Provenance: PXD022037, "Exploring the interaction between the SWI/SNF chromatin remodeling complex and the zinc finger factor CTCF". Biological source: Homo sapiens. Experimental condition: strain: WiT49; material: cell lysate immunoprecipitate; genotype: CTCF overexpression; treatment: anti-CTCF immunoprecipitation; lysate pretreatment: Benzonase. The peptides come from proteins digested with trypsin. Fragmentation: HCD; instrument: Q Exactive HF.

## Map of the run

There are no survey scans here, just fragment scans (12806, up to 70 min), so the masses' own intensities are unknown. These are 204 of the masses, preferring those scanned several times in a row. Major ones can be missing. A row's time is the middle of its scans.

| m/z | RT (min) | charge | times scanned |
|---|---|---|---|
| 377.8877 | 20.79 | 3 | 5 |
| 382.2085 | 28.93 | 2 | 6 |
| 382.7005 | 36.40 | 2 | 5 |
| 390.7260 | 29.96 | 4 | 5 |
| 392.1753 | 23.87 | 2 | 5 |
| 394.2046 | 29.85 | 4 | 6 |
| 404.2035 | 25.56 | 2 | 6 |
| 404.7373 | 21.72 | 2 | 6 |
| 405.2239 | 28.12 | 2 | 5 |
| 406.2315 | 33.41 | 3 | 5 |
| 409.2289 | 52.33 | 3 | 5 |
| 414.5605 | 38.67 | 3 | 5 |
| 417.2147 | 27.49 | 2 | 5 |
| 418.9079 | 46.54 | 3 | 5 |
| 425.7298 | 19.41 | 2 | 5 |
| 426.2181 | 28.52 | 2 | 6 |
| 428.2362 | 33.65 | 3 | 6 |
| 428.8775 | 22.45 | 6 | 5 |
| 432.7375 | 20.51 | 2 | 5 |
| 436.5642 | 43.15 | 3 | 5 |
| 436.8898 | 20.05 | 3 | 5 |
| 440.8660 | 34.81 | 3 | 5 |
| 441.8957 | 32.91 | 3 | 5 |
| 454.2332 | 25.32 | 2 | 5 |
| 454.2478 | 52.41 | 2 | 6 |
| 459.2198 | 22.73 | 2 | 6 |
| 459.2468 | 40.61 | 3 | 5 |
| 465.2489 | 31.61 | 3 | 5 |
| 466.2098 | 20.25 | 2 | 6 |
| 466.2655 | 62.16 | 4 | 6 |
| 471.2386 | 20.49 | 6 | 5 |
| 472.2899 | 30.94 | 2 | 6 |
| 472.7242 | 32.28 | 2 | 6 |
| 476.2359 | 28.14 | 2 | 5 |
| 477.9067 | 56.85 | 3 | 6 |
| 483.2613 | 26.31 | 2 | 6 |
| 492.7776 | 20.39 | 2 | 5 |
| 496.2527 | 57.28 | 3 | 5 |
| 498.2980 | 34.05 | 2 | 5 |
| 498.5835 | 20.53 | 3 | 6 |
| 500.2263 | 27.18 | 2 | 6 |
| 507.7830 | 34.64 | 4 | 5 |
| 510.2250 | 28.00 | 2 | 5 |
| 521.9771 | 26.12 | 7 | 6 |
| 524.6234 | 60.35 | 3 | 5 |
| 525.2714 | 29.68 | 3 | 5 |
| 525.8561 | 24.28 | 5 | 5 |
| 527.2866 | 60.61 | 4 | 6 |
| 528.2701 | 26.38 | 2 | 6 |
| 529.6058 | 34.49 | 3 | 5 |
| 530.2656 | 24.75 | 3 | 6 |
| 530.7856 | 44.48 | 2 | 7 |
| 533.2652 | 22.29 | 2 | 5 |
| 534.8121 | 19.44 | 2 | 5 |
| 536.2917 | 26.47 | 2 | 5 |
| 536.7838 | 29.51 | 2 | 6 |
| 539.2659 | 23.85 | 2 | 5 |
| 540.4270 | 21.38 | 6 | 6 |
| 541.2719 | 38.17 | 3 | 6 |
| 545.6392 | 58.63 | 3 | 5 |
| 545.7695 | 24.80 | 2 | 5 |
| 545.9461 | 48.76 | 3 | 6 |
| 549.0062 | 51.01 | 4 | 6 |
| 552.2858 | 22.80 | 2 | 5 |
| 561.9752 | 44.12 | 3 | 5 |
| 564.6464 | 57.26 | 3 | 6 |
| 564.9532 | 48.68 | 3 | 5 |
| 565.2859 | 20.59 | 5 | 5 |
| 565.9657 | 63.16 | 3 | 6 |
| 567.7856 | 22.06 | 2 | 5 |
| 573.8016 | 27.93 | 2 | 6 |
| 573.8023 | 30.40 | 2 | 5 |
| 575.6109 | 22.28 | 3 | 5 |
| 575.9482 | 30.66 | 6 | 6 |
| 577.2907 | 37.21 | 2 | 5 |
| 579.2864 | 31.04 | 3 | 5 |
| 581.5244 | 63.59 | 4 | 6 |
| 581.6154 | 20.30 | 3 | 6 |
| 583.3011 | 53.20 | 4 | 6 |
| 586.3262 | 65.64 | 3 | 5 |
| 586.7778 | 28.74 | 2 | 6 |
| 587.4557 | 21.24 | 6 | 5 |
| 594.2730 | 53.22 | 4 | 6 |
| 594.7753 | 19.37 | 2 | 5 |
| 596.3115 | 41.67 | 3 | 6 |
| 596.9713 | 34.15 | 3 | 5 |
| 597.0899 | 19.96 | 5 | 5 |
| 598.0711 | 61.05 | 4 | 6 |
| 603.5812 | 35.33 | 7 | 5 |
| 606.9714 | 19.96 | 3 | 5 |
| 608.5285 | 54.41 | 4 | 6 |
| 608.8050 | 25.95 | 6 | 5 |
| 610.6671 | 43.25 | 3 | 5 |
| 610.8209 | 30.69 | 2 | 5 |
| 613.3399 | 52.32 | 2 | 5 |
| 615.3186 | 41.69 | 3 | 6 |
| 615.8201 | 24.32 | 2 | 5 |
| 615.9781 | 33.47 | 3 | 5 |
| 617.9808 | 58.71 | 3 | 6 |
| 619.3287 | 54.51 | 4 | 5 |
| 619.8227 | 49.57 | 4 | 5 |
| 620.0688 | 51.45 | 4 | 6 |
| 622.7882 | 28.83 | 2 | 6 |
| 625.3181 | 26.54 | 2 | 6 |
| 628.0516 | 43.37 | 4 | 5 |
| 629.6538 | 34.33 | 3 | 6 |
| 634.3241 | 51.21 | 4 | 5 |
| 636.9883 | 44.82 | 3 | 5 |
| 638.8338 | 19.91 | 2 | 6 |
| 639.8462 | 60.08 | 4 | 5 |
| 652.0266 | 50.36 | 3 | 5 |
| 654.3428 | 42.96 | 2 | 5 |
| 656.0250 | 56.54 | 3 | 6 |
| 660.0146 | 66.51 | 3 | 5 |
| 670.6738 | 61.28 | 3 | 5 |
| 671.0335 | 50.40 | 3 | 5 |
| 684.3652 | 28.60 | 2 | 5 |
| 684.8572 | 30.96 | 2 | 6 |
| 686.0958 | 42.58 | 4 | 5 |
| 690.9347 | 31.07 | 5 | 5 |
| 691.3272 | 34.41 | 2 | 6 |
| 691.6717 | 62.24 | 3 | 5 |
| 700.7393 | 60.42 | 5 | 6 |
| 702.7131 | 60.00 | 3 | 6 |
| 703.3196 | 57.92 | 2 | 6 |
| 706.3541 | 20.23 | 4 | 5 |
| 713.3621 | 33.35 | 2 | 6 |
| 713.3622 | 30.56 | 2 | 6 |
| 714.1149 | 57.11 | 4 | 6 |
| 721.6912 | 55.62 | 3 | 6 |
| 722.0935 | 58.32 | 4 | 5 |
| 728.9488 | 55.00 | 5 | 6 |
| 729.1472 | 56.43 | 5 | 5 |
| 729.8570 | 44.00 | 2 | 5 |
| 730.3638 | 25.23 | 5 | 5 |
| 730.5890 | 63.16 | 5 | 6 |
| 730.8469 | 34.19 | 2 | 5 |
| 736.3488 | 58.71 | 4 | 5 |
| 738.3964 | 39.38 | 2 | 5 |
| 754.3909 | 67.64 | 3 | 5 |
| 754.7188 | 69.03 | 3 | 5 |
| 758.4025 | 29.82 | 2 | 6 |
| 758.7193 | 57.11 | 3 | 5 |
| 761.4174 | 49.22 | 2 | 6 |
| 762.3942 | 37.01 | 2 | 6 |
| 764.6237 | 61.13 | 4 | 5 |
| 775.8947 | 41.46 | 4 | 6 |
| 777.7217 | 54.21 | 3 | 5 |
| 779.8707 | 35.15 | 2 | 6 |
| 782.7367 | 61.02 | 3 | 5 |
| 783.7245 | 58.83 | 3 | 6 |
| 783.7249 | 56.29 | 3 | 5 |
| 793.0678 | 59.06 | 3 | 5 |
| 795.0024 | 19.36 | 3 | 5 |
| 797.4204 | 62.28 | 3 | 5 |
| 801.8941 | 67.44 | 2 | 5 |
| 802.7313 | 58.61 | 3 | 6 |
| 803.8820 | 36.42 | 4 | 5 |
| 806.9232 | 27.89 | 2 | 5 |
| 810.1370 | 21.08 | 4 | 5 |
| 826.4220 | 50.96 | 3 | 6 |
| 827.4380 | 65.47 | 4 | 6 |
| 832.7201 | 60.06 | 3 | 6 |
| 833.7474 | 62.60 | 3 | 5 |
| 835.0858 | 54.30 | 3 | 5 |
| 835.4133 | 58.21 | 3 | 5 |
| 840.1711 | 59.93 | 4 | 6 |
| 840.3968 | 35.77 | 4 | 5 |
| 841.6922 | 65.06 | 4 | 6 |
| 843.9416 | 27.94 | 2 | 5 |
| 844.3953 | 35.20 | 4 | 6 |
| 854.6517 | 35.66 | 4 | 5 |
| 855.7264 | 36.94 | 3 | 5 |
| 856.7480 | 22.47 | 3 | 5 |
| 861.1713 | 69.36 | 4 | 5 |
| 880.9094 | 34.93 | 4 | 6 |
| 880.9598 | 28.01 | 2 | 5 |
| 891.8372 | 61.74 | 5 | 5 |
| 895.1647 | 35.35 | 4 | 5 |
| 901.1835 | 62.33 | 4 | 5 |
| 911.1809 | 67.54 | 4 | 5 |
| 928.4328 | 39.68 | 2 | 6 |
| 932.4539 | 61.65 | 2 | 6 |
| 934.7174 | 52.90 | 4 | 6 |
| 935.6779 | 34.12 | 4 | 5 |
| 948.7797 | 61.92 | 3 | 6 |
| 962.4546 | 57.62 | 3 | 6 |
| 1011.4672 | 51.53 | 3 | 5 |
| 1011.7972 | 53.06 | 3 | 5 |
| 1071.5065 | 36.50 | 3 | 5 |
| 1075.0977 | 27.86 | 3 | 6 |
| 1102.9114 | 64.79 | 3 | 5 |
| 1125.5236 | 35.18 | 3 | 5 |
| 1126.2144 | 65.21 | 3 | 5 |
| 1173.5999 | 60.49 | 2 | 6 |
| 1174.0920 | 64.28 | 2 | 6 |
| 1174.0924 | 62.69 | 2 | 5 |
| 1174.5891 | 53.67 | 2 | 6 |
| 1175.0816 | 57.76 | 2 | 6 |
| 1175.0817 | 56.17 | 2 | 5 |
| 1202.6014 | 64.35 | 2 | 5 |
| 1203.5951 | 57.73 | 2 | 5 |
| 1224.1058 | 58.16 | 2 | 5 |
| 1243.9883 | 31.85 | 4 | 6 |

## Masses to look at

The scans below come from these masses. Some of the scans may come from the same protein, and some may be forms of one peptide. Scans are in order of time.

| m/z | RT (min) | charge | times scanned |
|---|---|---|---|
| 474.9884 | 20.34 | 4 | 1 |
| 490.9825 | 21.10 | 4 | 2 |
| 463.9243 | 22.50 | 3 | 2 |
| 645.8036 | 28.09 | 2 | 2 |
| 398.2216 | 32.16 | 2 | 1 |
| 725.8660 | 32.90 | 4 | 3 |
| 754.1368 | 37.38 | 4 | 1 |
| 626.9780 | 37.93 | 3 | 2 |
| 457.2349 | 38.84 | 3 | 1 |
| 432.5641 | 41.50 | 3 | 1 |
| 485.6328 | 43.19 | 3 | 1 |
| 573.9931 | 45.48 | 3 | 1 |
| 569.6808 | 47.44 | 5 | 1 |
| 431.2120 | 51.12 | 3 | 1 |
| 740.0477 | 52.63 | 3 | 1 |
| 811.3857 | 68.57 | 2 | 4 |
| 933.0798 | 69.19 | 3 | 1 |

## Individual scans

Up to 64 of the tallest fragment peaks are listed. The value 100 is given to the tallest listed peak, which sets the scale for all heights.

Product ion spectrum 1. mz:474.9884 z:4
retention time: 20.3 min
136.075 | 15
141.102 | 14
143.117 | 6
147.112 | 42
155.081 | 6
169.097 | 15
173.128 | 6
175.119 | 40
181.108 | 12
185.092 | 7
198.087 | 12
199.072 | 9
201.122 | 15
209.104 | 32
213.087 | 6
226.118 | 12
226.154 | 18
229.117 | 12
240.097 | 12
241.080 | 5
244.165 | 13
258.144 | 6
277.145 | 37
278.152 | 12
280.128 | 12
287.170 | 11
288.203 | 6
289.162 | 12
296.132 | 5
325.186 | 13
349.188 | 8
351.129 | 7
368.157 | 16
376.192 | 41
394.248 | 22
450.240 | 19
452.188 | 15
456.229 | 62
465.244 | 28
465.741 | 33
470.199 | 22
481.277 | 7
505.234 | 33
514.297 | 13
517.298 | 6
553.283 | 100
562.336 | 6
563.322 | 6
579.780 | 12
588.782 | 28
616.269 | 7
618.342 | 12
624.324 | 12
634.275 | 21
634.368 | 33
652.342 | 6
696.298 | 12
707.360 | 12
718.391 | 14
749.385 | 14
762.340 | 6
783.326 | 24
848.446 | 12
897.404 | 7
Labelled peaks:
y1 +R 175.119
y4 +GSH 456.229
y5 +P 553.283
y5^2 277.145
y6 +A 624.324
b2 +HA 209.104
b3 +S 296.132
b5 +SS 470.199
b7 +PE 696.298
b8 +S 783.326
b12^2 588.782
y15-17^2 749.385
b5-18 452.188
b12-18^2 579.780
a2 181.108
internal APG 226.118
internal PKPA 394.248
internal PKPAPA 562.336
Sequence: HASSSPESPKPAPAPGSHR
Conf.: 99%

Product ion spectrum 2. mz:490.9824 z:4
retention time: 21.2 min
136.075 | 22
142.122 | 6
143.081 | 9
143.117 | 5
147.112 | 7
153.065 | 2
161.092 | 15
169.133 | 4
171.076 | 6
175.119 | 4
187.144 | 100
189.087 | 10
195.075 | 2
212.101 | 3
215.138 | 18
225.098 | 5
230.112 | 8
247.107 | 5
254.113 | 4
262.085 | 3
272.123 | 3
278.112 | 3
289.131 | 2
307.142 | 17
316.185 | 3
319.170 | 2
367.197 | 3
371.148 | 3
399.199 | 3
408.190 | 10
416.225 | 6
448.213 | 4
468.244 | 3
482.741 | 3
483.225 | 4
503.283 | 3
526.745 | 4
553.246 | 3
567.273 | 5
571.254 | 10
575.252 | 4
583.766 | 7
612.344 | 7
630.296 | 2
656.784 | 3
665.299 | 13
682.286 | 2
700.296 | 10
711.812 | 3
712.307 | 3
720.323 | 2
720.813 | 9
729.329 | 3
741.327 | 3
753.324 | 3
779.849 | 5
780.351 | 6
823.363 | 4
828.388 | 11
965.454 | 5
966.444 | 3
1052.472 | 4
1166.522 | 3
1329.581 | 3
Labelled peaks:
y1 +K 147.112
y2 +C[Carbamidomethyl] 307.142
y3 +T 408.190
y4 +Y 571.254
y5 +E 700.296
y6 +K 828.388
y7 +H 965.454
y7^2 483.225
y8 +S 1052.472
y8^2 526.745
y9 +N 1166.522
y9^2 583.766
y10 +Y 1329.581
y10^2 665.299
y11^2 +Q 729.329
y12^2 +T 779.849
y13^2 +S 823.363
b2 +TL 215.138
b3 +T 316.185
y2-18 289.131
y4-18 553.246
y5-18 682.286
y9-17^2 575.252
y10-17^2 656.784
y11-18^2 720.323
y11-17^2 720.813
a2 187.144
internal TS-28 161.092
internal TS-18 171.076
internal TS 189.087
internal TQ-18 212.101
internal SH 225.098
internal TQ 230.112
internal TC[Carbamidomethyl] 262.085
internal YN 278.112
immonium Y 136.075
y12^2 13C 780.351
Sequence: TLTSTQYNSHKEYTC[Carbamidomethyl]K
Conf.: 99%

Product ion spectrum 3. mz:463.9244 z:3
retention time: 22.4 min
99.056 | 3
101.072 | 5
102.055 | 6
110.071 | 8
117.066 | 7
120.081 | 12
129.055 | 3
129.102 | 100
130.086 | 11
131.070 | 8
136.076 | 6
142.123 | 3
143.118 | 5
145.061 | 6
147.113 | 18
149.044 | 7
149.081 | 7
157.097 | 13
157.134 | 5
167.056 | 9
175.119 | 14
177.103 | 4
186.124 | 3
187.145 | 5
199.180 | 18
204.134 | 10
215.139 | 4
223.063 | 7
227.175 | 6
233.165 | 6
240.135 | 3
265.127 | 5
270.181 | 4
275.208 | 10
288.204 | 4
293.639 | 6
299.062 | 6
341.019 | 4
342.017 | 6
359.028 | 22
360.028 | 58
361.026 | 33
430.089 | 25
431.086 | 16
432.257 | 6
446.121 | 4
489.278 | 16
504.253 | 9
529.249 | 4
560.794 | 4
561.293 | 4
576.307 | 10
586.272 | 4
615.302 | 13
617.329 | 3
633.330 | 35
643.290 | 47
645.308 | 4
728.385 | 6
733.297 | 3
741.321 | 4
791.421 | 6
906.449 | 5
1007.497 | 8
Labelled peaks:
y1 +K 147.113
y2 +K 275.208
y7 791.421
y8 +D 906.449
y9 +T 1007.497
y9^2 504.253
y10^2 +L 560.794
y11^2 +L 617.329
b2 +GV 157.097
b3 +L 270.181
y1-17 130.086
a2 129.102
immonium E 102.055
y10^2 13C 561.293
Sequence: GVLLTDGSEKDKK
Conf.: 99%

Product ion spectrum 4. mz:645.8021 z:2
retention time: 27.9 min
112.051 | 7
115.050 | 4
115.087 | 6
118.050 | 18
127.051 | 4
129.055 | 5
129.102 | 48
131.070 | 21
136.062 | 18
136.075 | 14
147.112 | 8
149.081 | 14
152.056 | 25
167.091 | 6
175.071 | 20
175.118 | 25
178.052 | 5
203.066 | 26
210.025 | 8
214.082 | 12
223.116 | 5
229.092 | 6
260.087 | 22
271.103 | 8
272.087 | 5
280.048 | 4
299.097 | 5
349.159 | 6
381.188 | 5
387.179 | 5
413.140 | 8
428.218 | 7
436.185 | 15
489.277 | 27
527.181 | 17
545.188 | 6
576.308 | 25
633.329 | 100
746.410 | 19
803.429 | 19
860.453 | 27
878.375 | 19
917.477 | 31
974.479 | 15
Labelled peaks: none
Sequence: unidentified

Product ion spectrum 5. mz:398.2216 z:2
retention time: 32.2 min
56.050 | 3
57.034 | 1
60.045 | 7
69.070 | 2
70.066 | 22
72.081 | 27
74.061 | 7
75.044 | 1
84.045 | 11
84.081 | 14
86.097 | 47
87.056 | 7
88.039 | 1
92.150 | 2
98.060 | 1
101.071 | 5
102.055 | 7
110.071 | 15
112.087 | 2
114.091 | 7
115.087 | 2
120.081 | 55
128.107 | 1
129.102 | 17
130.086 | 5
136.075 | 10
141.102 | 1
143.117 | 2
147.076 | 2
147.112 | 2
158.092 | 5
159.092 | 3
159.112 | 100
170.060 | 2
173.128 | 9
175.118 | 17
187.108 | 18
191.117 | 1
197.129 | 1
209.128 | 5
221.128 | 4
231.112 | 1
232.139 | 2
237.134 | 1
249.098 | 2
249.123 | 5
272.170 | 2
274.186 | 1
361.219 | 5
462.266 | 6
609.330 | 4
Labelled peaks:
y1 +R 175.118
y2 +V 274.186
y3 +S 361.219
y4 +T 462.266
y5 +F 609.330
b2 +SV 187.108
y1-17 158.092
a1 60.045
a2 159.112
internal FT-28 221.128
internal FT-18 231.112
internal FT 249.123
immonium V 72.081
immonium T 74.061
immonium R-17 112.087
immonium F 120.081
Sequence: SVFTSVR
Conf.: 75%

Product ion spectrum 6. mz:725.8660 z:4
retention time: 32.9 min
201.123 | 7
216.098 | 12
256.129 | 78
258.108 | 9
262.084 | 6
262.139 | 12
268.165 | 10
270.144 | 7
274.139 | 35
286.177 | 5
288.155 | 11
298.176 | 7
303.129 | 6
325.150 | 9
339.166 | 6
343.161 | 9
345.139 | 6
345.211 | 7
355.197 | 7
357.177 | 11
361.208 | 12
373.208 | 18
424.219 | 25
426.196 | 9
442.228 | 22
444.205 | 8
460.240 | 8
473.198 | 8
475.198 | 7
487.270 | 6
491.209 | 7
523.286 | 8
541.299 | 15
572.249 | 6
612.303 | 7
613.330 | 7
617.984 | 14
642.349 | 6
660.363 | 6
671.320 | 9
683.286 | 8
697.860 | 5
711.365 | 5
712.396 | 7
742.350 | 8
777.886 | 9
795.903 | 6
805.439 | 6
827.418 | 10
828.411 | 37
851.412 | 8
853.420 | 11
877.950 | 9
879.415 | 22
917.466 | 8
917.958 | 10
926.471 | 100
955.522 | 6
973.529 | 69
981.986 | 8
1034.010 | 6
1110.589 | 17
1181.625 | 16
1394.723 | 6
Labelled peaks:
y2 +DK 262.139
y3 +V 361.208
y7 805.439
y9 +PA 973.529
y9^2 487.270
y10 +H 1110.589
y11 +A 1181.625
y13 +NV 1394.723
y14^2 +C[Carbamidomethyl] 777.886
y15^2 +T 828.411
y16^2 +V 877.950
y17^2 +P 926.471
y17^3 617.984
y19^2 +SQ 1034.010
b3 +SSV 274.139
b4 +V 373.208
b5 +S 460.240
b7 +VT 660.363
y9-18 955.522
y17-18^2 917.466
y17-17^2 917.958
y18-17^2 981.986
b3-18 256.129
b4-18 355.197
b5-18 442.228
b6-18 541.299
b7-18 642.349
a4 345.211
internal VT 201.123
internal SQ 216.098
internal TC[Carbamidomethyl] 262.084
internal SVV-18 268.165
internal PAT 270.144
internal SVV 286.177
internal SVT 288.155
internal PVT 298.176
internal SSQ 303.129
internal VTC[Carbamidomethyl]N 475.198
internal PVTC[Carbamidomethyl]N 572.249
internal PATNTK 613.330
internal PVTC[Carbamidomethyl]NV 671.320
Sequence: SSVVSVTSSSQPVTC[Carbamidomethyl]NVAHPATNTKVDK
Conf.: 99%

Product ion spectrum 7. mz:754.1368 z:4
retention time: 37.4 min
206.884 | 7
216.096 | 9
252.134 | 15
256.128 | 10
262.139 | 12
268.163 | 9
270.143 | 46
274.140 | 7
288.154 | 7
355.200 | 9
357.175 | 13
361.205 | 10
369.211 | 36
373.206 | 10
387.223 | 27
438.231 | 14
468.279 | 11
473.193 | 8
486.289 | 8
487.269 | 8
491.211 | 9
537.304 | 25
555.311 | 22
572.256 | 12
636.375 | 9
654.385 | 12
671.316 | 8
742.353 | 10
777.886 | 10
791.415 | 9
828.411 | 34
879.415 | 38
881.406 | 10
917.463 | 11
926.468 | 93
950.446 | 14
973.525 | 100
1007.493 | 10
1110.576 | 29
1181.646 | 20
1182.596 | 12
Relative to scan 6, this peptide measures about 113.08 Da heavier. Shared peaks include scan 6's y2, y3, y9, y9^2, y10, y14^2, y15^2 and y17^2. Moved by the same mass: scan 6's b3 to 387.223 (b4 here), b4 to 486.289 (b5 here).
Labelled peaks:
y2 +DK 262.139
y3 +V 361.205
y9 973.525
y9^2 487.269
y10 +H 1110.576
y14^2 777.886
y15^2 +T 828.411
y17^2 +PV 926.468
b3 +LSS 288.154
b4 +V 387.223
b5 +V 486.289
y17-18^2 917.463
b3-18 270.143
b4-18 369.211
b5-18 468.279
b6-18 555.311
b7-18 654.385
internal SQ 216.096
internal SSV-18 256.128
internal SSV 274.140
internal SSVV 373.206
internal PVTC[Carbamidomethyl]NV 671.316
Sequence: LSSVVSVTSSSQPVTC[Carbamidomethyl]NVAHPATNTKVDK
Conf.: 90%

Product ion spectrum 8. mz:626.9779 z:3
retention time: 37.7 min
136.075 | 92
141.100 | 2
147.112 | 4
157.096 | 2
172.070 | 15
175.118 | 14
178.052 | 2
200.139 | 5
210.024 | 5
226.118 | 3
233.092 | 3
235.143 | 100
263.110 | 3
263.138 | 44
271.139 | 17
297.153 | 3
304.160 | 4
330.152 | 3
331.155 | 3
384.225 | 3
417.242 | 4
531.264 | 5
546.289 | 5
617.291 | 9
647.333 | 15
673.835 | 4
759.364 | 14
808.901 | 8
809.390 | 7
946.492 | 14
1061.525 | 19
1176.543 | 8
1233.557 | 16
Labelled peaks:
y1 +R 175.118
y2 +E 304.160
y3 +L 417.242
y4 +E 546.289
y5 +T 647.333
y8 +GNK 946.492
y9 +N[Deamidated] 1061.525
y9^2 531.264
y10 +N[Deamidated] 1176.543
y11 +G 1233.557
y11^2 617.291
y12^2 +L 673.835
y14^2 +GN 759.364
y15^2 +V 808.901
b2 +VY 263.138
a2 235.143
internal VG 157.096
internal GN 172.070
internal VGN 271.139
internal VGNL 384.225
immonium Y 136.075
Sequence: VYVGNLGN[Deamidated]N[Deamidated]GNKTELER
Conf.: 98%

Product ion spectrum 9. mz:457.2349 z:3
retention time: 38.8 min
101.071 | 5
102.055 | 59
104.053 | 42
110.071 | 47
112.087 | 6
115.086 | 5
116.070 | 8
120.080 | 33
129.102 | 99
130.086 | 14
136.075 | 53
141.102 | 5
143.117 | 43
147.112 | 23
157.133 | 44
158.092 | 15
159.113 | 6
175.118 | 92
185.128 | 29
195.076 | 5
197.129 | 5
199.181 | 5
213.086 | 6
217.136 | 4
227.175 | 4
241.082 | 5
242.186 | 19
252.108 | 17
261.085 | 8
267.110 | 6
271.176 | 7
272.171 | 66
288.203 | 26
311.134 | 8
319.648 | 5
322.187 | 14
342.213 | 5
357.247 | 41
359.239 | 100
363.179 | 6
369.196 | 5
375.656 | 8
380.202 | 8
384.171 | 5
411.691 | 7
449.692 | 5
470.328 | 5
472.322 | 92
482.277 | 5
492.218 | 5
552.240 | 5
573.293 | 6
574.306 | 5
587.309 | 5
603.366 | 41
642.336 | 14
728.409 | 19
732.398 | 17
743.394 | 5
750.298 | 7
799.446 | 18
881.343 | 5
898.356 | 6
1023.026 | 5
Labelled peaks:
y1 +R 175.118
y2 +L 288.203
y3 +A 359.239
y4 +L 472.322
y5 +M 603.366
y6 +E 732.398
b3 +KNH 380.202
b5^2 +EE 319.648
b6^2 +E 384.171
b7 +M 898.356
b7^2 449.692
y1-17 158.092
y2-17 271.176
y3-17 342.213
b3-17 363.179
b4-17 492.218
b5-17^2 311.134
b6-17 750.298
b6-17^2 375.656
b7-17 881.343
internal LA-28 157.133
internal LA 185.128
internal NH 252.108
internal HE 267.110
immonium E 102.055
immonium M 104.053
immonium H 110.071
immonium R-17 112.087
Sequence: KNHEEEMLALR
Conf.: 99%

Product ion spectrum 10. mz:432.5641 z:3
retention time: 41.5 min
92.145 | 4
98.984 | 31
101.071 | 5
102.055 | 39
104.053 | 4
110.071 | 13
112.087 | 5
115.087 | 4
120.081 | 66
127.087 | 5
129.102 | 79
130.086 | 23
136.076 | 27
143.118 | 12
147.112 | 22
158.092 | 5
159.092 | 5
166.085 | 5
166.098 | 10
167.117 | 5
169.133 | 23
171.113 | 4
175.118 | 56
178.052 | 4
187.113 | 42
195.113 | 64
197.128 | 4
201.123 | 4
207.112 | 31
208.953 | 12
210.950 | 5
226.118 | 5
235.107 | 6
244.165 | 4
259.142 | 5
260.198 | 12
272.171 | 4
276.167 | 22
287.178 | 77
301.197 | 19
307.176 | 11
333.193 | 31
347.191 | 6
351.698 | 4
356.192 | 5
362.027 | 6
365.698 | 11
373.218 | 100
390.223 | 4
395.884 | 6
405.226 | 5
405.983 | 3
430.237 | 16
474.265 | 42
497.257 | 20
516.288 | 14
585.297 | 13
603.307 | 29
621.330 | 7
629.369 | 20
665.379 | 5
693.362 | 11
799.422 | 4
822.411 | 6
Labelled peaks:
y1 +R 175.118
y2 +T 276.167
y3 +P 373.218
y3^2 187.113
b4 474.265
b7 +FSN 822.411
y1-17 158.092
y2-17 259.142
y3-17 356.192
a1 129.102
immonium R-17 112.087
immonium F 120.081
Sequence: [Carbamidomethyl]-VAVFFSNTPTR
Conf.: 45%

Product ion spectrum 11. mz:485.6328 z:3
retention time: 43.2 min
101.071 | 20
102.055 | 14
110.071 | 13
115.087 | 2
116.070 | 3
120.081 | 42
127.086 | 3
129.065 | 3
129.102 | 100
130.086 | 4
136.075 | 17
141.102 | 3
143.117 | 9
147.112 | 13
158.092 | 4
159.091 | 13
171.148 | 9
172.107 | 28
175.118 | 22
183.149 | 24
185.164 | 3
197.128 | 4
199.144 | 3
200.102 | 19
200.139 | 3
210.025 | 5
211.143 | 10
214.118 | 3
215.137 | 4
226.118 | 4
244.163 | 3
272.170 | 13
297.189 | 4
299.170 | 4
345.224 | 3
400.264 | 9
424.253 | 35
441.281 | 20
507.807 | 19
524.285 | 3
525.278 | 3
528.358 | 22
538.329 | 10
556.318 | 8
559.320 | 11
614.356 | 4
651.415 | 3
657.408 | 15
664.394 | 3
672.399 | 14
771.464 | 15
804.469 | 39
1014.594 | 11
Labelled peaks:
y1 +K 147.112
y2 +P 244.163
y3 +R 400.264
y4 +K 528.358
y5 +E 657.408
y6 +F 804.469
y8 +PL 1014.594
y8^2 507.807
y10^2 +VN 614.356
b4 441.281
b5 +P 538.329
b6 +L 651.415
y1-18 129.102
y1-17 130.086
y9-17^2 556.318
b2-17 211.143
b4-17 424.253
immonium E 102.055
immonium F 120.081
Sequence: KVVNPLFEKRPK
Conf.: 99%

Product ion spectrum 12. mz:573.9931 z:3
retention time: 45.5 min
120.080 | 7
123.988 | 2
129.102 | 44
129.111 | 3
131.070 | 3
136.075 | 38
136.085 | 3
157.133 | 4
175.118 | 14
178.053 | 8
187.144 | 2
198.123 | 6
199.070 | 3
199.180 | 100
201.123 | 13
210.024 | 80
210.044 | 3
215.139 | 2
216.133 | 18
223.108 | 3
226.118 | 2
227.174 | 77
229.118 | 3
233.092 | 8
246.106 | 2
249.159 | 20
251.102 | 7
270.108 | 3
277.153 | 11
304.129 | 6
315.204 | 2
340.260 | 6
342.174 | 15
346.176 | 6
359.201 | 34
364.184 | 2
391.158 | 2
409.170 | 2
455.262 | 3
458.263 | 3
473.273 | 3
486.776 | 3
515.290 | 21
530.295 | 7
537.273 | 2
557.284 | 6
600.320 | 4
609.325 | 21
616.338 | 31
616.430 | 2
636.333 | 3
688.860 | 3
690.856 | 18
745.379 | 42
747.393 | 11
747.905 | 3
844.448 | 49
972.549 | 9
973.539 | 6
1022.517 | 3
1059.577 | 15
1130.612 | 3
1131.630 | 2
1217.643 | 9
Labelled peaks:
y1 +R 175.118
y3 +PS 359.201
y5 +GV 515.290
y8 +LES 844.448
y12 1217.643
y12^2 609.325
y13^2 +Y 690.856
y14^2 +I 747.393
b2 +LL 227.174
b3 +I 340.260
y3-17 342.174
y12-18^2 600.320
a2 199.180
internal SL 201.123
internal ASS 246.106
internal IY-28 249.159
internal IY 277.153
immonium Y 136.075
Sequence: LLIYKASSLESGVPSR
Conf.: 99%

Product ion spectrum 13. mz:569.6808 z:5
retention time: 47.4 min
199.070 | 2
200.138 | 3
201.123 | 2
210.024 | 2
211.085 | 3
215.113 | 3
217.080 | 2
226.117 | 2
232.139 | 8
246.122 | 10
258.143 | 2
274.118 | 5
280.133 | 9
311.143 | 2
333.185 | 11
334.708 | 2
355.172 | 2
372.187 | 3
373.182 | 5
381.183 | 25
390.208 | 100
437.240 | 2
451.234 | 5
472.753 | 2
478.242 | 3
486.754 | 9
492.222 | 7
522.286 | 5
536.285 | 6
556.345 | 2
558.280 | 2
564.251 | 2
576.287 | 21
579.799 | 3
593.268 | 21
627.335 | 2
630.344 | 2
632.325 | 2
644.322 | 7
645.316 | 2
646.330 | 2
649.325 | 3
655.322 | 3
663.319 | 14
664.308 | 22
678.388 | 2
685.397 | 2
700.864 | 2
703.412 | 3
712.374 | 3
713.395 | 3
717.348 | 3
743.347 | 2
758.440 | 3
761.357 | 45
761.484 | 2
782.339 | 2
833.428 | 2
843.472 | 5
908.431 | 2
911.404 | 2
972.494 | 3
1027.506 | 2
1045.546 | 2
Labelled peaks:
y2 +GR 232.139
y3 +T 333.185
y4 +G 390.208
y5 +W 576.287
y6 +S 663.319
b7^2 451.234
b8 +A 972.494
b8^2 486.754
b9^2 +V 536.285
b10^2 +S 579.799
b11^2 +E 644.322
b12^2 +L 700.864
b15^2 +AGH 833.428
b17^3 +QT 632.325
y2-17 215.113
y4-17 373.182
y5-18 558.280
y5-17^2 280.133
b2-17 226.117
b8-17^2 478.242
internal SE-18 199.070
internal SE 217.080
internal SW-28 246.122
internal AVS 258.143
internal SW 274.118
Sequence: KNNRQPYAVSELAGHQTSAESWGTGR
Conf.: 99%

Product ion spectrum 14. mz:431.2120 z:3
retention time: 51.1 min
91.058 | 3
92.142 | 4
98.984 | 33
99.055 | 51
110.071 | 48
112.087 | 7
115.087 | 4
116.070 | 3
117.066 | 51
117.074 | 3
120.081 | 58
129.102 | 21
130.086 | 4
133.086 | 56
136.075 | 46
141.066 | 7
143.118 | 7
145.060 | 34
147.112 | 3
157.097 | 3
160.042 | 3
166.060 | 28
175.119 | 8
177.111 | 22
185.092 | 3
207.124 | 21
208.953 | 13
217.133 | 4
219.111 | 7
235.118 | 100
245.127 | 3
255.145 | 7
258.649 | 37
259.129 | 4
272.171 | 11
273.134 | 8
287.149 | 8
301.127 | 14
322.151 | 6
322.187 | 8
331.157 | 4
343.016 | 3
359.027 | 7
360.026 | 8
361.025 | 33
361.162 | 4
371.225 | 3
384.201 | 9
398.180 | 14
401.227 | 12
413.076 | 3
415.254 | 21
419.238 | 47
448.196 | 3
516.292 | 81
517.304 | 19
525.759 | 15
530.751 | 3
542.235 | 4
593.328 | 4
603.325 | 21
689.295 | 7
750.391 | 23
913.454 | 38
Labelled peaks:
y1 +P 116.070
y2 +R 272.171
y3 +F 419.238
y4 +P 516.292
y4^2 258.649
y5 +S 603.325
y6 +F 750.391
y7 +Y 913.454
y8^2 +H 525.759
b2 +GS 145.060
b5 +PHY 542.235
b6 +F 689.295
y2-17 255.145
y3-18 401.227
b4-18 361.162
a2 117.066
internal SP-28 157.097
internal SP 185.092
internal PH-28 207.124
internal PF-28 217.133
internal PH 235.118
internal PF 245.127
internal HY-28 273.134
internal HY 301.127
internal SPH 322.151
internal PHY 398.180
internal HYF 448.196
immonium H 110.071
immonium R-17 112.087
immonium F 120.081
immonium Y 136.075
Sequence: GSPHYFSPFRP
Conf.: 99%

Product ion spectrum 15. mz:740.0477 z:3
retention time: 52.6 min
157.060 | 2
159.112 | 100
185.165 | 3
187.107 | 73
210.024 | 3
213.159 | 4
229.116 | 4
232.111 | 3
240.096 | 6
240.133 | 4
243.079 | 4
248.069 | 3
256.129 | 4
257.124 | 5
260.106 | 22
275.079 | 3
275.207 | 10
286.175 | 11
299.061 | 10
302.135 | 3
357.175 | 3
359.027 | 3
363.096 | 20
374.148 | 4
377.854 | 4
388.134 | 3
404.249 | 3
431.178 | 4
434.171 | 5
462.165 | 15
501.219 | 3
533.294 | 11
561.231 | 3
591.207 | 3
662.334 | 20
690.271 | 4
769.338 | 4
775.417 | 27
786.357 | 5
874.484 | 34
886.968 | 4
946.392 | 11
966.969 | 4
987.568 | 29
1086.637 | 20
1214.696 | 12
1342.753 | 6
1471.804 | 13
Labelled peaks:
y2 +KK 275.207
y3 +E 404.249
y4 +E 533.294
y5 +E 662.334
y6 +I 775.417
y7 +V 874.484
y8 +I 987.568
y9 +V 1086.637
y10 +Q 1214.696
y11 +Q 1342.753
y12 +E 1471.804
y15^2 +SDV 886.968
b2 +SV 187.107
b3 +V 286.175
a2 159.112
internal VI-28 185.165
internal VI 213.159
internal VE 229.116
internal VC[Carbamidomethyl]-28 232.111
internal C[Carbamidomethyl]S 248.069
internal QQ 257.124
internal VC[Carbamidomethyl] 260.106
internal SDV 302.135
internal VEQ 357.175
internal C[Carbamidomethyl]SD 363.096
internal EEE 388.134
internal SDVE 431.178
internal VC[Carbamidomethyl]SD 462.165
internal IEEE 501.219
Sequence: SVVC[Carbamidomethyl]SDVEQQVIVIEEEKK
Conf.: 99%

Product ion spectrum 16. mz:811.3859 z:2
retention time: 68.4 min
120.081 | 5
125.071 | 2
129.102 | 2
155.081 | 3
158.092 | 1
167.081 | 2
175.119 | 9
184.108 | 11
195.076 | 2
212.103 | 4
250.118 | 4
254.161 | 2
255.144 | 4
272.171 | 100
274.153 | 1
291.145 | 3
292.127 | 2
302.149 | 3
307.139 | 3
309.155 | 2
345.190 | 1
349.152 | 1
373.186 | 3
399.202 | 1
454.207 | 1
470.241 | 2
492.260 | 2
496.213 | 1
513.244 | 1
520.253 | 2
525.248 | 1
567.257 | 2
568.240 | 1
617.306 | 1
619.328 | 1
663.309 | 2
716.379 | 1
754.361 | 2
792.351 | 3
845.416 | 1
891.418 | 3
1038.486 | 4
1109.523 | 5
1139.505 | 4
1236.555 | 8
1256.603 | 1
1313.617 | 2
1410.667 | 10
Labelled peaks:
y1 +R 175.119
y2 +P 272.171
y5 +FED 663.309
y6 +E 792.351
y7 +V 891.418
y8 +F 1038.486
y9 +A 1109.523
y10 +F 1256.603
y11 +G 1313.617
y12 +P 1410.667
y13^2 +P 754.361
b2 +NP 212.103
b3 +P 309.155
b5 +GF 513.244
y1-17 158.092
y2-18 254.161
y2-17 255.144
b2-17 195.076
b3-18 291.145
b3-17 292.127
b4-17 349.152
b5-17 496.213
b6-17 567.257
a2 184.108
internal PG 155.081
internal PGF 302.149
internal PGFA 373.186
internal PPGF 399.202
internal PPGFA 470.241
internal PGFAF 520.253
internal PPGFAF 617.306
immonium F 120.081
Sequence: NPPGFAFVEFEDPR
Conf.: 99%

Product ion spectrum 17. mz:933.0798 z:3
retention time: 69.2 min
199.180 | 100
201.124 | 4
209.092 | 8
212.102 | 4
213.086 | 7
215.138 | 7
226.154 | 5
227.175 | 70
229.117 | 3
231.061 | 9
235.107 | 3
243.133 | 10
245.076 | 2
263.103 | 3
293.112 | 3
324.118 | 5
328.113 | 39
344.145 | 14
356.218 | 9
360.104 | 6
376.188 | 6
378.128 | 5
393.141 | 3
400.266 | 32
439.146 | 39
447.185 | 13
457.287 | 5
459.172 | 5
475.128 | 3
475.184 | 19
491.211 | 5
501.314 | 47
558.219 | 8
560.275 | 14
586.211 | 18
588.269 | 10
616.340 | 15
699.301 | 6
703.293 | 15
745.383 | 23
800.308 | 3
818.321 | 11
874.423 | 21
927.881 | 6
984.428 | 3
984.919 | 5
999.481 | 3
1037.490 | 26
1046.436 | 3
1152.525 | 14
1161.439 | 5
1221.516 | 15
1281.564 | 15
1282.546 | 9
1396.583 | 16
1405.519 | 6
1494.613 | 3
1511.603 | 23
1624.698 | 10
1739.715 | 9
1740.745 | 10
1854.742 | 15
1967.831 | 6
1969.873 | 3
Labelled peaks:
y3 +PKR 400.266
y4 +T 501.314
y5 +D 616.340
y6 +E 745.383
y7 +E 874.423
y8 +Y 1037.490
y9 +D 1152.525
y10 +E 1281.564
y11 +D 1396.583
y12 +D 1511.603
y13 +L 1624.698
y14 +D 1739.715
y15 +D 1854.742
y15^2 927.881
y16 +L 1967.831
y16^2 984.428
y20^2 1221.516
b2 +IL 227.175
b3 +E 356.218
a2 199.180
internal LD-28 201.124
internal PD 213.086
internal LE-28 215.138
internal PK 226.154
internal LD 229.117
internal DD 231.061
internal DF-28 235.107
internal LE 243.133
internal DE 245.076
internal DF 263.103
internal YE 293.112
internal PDD 328.113
internal LDD 344.145
internal DDE 360.104
internal DFL 376.188
internal DDF 378.128
internal DDLD 459.172
internal DDED 475.128
internal PDDF 475.184
internal DDFL 491.211
internal PDDFL 588.269
internal PDDFLD 703.293
Sequence: ILEPDDFLDDLDDEDYEEDTPKR
Conf.: 99%

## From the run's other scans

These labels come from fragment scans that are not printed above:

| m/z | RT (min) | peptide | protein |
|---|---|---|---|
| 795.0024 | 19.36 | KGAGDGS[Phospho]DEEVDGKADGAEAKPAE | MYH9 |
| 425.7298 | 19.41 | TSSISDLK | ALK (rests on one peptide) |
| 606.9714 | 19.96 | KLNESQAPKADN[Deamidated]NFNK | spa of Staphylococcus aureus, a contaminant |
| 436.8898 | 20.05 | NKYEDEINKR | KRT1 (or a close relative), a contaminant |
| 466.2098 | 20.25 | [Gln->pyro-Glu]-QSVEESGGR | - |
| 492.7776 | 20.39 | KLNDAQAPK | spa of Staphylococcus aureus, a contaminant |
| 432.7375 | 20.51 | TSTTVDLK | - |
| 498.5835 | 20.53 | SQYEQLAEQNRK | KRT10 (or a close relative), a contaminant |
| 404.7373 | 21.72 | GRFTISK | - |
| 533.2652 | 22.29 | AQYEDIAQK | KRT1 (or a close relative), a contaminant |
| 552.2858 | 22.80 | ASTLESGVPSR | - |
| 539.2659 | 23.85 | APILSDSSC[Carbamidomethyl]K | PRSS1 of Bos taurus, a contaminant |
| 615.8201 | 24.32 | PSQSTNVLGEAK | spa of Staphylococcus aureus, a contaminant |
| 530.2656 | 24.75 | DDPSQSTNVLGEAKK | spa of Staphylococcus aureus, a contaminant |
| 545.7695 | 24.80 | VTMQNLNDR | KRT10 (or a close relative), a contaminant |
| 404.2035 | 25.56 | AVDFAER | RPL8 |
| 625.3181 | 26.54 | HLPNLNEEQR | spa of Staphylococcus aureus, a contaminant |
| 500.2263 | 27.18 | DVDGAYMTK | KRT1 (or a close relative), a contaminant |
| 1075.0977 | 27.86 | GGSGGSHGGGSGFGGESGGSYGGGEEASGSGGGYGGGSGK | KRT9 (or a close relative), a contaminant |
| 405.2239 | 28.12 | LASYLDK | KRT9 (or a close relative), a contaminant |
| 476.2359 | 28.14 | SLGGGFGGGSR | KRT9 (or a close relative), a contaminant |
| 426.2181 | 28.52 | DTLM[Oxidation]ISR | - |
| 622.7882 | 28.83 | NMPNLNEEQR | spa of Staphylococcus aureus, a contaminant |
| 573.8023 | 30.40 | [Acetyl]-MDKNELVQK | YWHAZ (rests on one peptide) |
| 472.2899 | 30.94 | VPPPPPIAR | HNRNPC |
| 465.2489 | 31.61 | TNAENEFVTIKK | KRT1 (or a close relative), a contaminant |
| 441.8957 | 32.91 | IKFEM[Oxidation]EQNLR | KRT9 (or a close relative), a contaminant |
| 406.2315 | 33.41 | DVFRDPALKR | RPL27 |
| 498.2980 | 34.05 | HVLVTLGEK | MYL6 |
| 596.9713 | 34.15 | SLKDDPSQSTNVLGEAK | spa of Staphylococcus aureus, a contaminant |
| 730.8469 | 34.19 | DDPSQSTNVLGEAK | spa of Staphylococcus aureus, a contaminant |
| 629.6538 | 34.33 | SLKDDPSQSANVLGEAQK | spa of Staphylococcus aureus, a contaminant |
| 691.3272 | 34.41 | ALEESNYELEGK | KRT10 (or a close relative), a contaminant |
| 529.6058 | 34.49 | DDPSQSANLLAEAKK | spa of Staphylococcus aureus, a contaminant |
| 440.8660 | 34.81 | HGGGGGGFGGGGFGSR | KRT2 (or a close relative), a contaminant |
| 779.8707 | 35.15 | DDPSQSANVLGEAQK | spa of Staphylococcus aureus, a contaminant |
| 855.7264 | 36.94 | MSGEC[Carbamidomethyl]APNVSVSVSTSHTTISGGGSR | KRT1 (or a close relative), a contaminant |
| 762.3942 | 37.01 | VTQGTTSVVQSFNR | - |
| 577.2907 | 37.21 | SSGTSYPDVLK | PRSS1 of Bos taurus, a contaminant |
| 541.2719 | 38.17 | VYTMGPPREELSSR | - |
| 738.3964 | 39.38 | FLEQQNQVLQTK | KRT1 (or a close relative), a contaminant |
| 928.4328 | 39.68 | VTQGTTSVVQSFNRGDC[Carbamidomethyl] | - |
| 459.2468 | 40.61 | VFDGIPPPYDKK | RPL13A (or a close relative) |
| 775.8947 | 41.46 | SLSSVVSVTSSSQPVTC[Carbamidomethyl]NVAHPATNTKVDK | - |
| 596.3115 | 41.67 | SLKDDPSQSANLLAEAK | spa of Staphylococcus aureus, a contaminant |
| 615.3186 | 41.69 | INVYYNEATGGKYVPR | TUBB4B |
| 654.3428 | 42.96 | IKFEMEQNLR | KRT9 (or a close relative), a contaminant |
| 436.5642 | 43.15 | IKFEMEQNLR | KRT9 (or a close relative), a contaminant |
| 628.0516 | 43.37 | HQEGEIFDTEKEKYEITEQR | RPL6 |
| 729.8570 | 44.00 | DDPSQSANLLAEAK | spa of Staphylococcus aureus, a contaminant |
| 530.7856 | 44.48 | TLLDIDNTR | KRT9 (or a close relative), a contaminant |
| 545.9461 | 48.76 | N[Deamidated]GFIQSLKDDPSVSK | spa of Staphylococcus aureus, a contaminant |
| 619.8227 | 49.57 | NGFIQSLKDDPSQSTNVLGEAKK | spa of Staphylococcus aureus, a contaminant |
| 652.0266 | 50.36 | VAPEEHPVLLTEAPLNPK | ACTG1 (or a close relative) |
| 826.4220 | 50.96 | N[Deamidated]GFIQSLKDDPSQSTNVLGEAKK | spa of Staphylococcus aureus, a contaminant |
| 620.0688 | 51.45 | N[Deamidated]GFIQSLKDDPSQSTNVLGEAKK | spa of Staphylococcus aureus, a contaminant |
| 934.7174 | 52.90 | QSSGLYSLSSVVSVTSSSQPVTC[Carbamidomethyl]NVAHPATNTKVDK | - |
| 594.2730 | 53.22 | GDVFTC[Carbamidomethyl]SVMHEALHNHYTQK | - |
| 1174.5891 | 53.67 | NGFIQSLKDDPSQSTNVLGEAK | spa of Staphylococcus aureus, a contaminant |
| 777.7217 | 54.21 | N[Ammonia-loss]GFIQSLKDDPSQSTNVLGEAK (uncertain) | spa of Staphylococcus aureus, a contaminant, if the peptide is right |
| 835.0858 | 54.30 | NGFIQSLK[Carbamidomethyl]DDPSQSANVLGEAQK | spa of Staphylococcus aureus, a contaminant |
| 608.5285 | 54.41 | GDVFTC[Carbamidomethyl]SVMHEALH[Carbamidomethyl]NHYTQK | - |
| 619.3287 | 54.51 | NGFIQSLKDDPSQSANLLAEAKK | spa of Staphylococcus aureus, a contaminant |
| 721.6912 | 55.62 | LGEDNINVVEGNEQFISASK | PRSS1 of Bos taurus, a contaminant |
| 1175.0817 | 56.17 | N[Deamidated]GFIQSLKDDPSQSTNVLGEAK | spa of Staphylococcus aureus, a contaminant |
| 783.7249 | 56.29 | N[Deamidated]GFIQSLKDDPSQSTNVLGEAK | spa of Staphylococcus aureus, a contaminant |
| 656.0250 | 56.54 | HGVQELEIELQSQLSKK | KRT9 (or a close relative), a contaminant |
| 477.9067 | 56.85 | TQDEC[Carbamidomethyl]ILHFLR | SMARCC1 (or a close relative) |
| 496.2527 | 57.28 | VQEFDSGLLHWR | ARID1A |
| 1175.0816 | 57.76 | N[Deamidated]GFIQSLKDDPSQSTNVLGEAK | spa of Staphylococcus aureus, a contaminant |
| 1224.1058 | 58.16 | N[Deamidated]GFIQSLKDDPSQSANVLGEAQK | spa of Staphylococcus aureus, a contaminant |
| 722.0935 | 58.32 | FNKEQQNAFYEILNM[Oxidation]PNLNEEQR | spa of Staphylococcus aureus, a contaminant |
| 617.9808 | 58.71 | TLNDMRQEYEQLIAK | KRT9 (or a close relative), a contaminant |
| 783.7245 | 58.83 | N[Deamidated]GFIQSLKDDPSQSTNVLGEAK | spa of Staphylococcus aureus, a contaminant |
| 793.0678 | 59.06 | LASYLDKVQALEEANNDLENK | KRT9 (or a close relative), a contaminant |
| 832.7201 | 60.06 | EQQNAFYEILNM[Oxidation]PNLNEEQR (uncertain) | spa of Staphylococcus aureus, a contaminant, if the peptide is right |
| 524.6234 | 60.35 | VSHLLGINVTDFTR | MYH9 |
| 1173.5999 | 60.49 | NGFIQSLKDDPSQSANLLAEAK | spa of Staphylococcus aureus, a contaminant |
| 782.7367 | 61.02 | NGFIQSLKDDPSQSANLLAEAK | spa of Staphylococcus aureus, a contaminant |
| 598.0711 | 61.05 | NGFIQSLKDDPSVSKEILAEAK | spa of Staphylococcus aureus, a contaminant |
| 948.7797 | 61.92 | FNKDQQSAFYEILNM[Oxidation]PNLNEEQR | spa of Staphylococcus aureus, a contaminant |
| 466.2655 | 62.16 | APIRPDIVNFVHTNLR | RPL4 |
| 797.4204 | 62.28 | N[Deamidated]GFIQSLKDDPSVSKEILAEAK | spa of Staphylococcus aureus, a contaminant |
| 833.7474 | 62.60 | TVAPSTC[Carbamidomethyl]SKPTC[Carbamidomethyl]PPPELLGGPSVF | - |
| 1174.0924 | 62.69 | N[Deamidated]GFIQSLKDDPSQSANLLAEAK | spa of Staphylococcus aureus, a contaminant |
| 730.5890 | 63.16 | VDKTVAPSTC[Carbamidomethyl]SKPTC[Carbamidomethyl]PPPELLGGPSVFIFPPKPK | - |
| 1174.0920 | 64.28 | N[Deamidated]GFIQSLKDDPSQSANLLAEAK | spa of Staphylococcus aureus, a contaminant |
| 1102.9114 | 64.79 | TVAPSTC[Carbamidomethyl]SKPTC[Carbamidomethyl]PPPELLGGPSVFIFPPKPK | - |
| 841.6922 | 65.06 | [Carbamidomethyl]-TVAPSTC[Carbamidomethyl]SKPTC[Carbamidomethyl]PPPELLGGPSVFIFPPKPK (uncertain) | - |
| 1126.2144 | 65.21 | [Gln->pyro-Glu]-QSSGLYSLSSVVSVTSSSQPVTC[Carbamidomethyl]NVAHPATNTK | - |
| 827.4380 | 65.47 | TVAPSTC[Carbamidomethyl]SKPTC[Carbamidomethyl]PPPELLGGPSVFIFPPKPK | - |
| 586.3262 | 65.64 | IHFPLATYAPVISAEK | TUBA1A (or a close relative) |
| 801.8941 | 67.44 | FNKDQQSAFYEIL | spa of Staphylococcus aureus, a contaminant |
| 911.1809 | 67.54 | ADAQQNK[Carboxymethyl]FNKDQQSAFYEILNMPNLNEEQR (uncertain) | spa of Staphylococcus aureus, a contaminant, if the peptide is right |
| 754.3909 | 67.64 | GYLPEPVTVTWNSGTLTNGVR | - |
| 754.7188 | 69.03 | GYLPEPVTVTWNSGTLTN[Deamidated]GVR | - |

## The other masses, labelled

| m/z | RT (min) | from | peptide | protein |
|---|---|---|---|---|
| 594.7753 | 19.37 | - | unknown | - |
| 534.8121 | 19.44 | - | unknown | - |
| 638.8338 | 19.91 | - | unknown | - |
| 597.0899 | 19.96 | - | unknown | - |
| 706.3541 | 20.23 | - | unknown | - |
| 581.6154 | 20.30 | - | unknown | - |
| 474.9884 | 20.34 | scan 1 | HASSSPESPKPAPAPGSHR | SRRM2 |
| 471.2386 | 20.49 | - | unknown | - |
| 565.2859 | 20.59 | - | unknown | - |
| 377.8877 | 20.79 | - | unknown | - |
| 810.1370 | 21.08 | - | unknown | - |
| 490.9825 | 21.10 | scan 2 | TLTSTQYNSHKEYTC[Carbamidomethyl]K | - |
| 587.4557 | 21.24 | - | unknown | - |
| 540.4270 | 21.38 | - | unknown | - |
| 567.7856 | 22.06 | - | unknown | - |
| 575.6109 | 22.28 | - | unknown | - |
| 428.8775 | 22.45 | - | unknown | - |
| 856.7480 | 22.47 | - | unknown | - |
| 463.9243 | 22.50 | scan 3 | GVLLTDGSEKDKK | SMARCA4 |
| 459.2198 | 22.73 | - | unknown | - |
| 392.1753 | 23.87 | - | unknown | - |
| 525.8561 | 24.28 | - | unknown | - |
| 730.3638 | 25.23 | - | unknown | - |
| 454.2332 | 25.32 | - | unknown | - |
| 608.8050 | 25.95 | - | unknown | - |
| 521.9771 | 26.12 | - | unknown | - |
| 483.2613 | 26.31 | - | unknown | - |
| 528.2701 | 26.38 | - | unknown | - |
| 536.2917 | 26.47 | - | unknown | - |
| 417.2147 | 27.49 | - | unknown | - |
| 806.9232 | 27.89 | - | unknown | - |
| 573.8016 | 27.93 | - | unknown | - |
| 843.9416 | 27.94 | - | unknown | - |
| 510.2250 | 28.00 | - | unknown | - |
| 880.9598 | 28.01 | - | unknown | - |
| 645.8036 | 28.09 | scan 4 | unknown | - |
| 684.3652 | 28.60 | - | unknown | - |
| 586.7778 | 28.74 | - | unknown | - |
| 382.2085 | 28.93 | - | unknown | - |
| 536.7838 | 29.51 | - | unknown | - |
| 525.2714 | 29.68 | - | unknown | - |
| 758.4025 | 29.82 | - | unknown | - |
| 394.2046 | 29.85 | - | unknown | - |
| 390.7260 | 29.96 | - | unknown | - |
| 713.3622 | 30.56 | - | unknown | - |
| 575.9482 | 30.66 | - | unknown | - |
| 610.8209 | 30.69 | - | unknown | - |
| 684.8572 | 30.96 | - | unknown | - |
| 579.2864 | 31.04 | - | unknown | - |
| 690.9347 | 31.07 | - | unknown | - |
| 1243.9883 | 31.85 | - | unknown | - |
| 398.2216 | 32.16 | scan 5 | SVFTSVR (uncertain) | SMARCA4, if the peptide is right |
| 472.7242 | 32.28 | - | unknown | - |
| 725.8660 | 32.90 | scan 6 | SSVVSVTSSSQPVTC[Carbamidomethyl]NVAHPATNTKVDK | - |
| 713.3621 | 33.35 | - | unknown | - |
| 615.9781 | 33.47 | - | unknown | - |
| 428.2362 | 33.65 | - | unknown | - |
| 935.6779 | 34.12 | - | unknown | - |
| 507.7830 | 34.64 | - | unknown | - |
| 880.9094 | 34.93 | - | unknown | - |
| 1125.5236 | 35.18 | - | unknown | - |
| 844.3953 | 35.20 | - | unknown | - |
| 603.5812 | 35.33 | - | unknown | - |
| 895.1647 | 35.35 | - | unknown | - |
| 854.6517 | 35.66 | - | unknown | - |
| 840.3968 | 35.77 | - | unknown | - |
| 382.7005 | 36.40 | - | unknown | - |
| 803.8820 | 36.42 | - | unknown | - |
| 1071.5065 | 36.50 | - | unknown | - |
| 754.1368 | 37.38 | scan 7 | LSSVVSVTSSSQPVTC[Carbamidomethyl]NVAHPATNTKVDK | - |
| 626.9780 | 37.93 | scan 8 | VYVGNLGN[Deamidated]N[Deamidated]GNKTELER | SRSF3 |
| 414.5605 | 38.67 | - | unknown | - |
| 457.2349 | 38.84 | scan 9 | KNHEEEMLALR | KRT16 (or a close relative), a contaminant |
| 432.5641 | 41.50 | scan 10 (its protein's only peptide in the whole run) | [Carbamidomethyl]-VAVFFSNTPTR (only a guess) | COL6A3, if the peptide is right (rests on one peptide) |
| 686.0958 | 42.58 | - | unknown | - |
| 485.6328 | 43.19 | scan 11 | KVVNPLFEKRPK | RPL7A |
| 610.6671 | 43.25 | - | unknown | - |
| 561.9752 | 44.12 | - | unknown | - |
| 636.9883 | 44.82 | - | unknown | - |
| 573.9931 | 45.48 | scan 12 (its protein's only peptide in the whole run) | LLIYKASSLESGVPSR | IGKV1-5 (rests on one peptide) |
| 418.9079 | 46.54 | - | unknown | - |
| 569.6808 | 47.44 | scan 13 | KNNRQPYAVSELAGHQTSAESWGTGR | RPL4 |
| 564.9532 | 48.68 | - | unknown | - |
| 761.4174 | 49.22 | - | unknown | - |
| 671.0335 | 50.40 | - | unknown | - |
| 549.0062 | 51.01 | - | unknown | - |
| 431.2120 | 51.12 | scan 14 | GSPHYFSPFRP | SRSF9 |
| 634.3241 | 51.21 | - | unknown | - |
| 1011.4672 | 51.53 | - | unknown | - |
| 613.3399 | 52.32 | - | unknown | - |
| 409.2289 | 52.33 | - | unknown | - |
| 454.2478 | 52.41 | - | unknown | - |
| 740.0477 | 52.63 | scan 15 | SVVC[Carbamidomethyl]SDVEQQVIVIEEEKK | DDX46 |
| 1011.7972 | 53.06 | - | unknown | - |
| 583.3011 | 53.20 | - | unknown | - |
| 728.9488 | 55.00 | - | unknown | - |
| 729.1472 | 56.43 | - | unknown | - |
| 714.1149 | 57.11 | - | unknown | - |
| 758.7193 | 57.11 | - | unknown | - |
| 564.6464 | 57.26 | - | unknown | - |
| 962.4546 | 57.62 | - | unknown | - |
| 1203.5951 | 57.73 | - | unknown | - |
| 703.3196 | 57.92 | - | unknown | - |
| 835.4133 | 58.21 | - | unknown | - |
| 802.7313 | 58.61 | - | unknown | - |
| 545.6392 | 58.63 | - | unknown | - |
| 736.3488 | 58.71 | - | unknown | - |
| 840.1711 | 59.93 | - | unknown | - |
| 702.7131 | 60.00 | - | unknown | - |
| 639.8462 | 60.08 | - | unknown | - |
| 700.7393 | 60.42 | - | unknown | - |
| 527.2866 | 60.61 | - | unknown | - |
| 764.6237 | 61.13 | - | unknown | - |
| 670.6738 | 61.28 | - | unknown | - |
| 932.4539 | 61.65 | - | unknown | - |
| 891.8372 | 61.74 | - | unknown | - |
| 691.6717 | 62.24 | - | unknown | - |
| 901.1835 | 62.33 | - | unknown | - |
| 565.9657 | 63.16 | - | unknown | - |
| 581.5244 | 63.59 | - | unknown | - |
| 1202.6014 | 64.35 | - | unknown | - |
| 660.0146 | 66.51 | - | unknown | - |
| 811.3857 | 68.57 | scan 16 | NPPGFAFVEFEDPR | SRSF3 (or a close relative) |
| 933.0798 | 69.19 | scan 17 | ILEPDDFLDDLDDEDYEEDTPKR | DPF2 |
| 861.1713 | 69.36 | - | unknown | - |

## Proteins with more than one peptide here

- Scans 8 and 16: 2 peptides of Serine/arginine-rich splicing factor 3 (SRSF3, P84103). These scans cover residues 12-28 and 44-57 of its 164 residues. 1 of the peptides could also come from a close relative.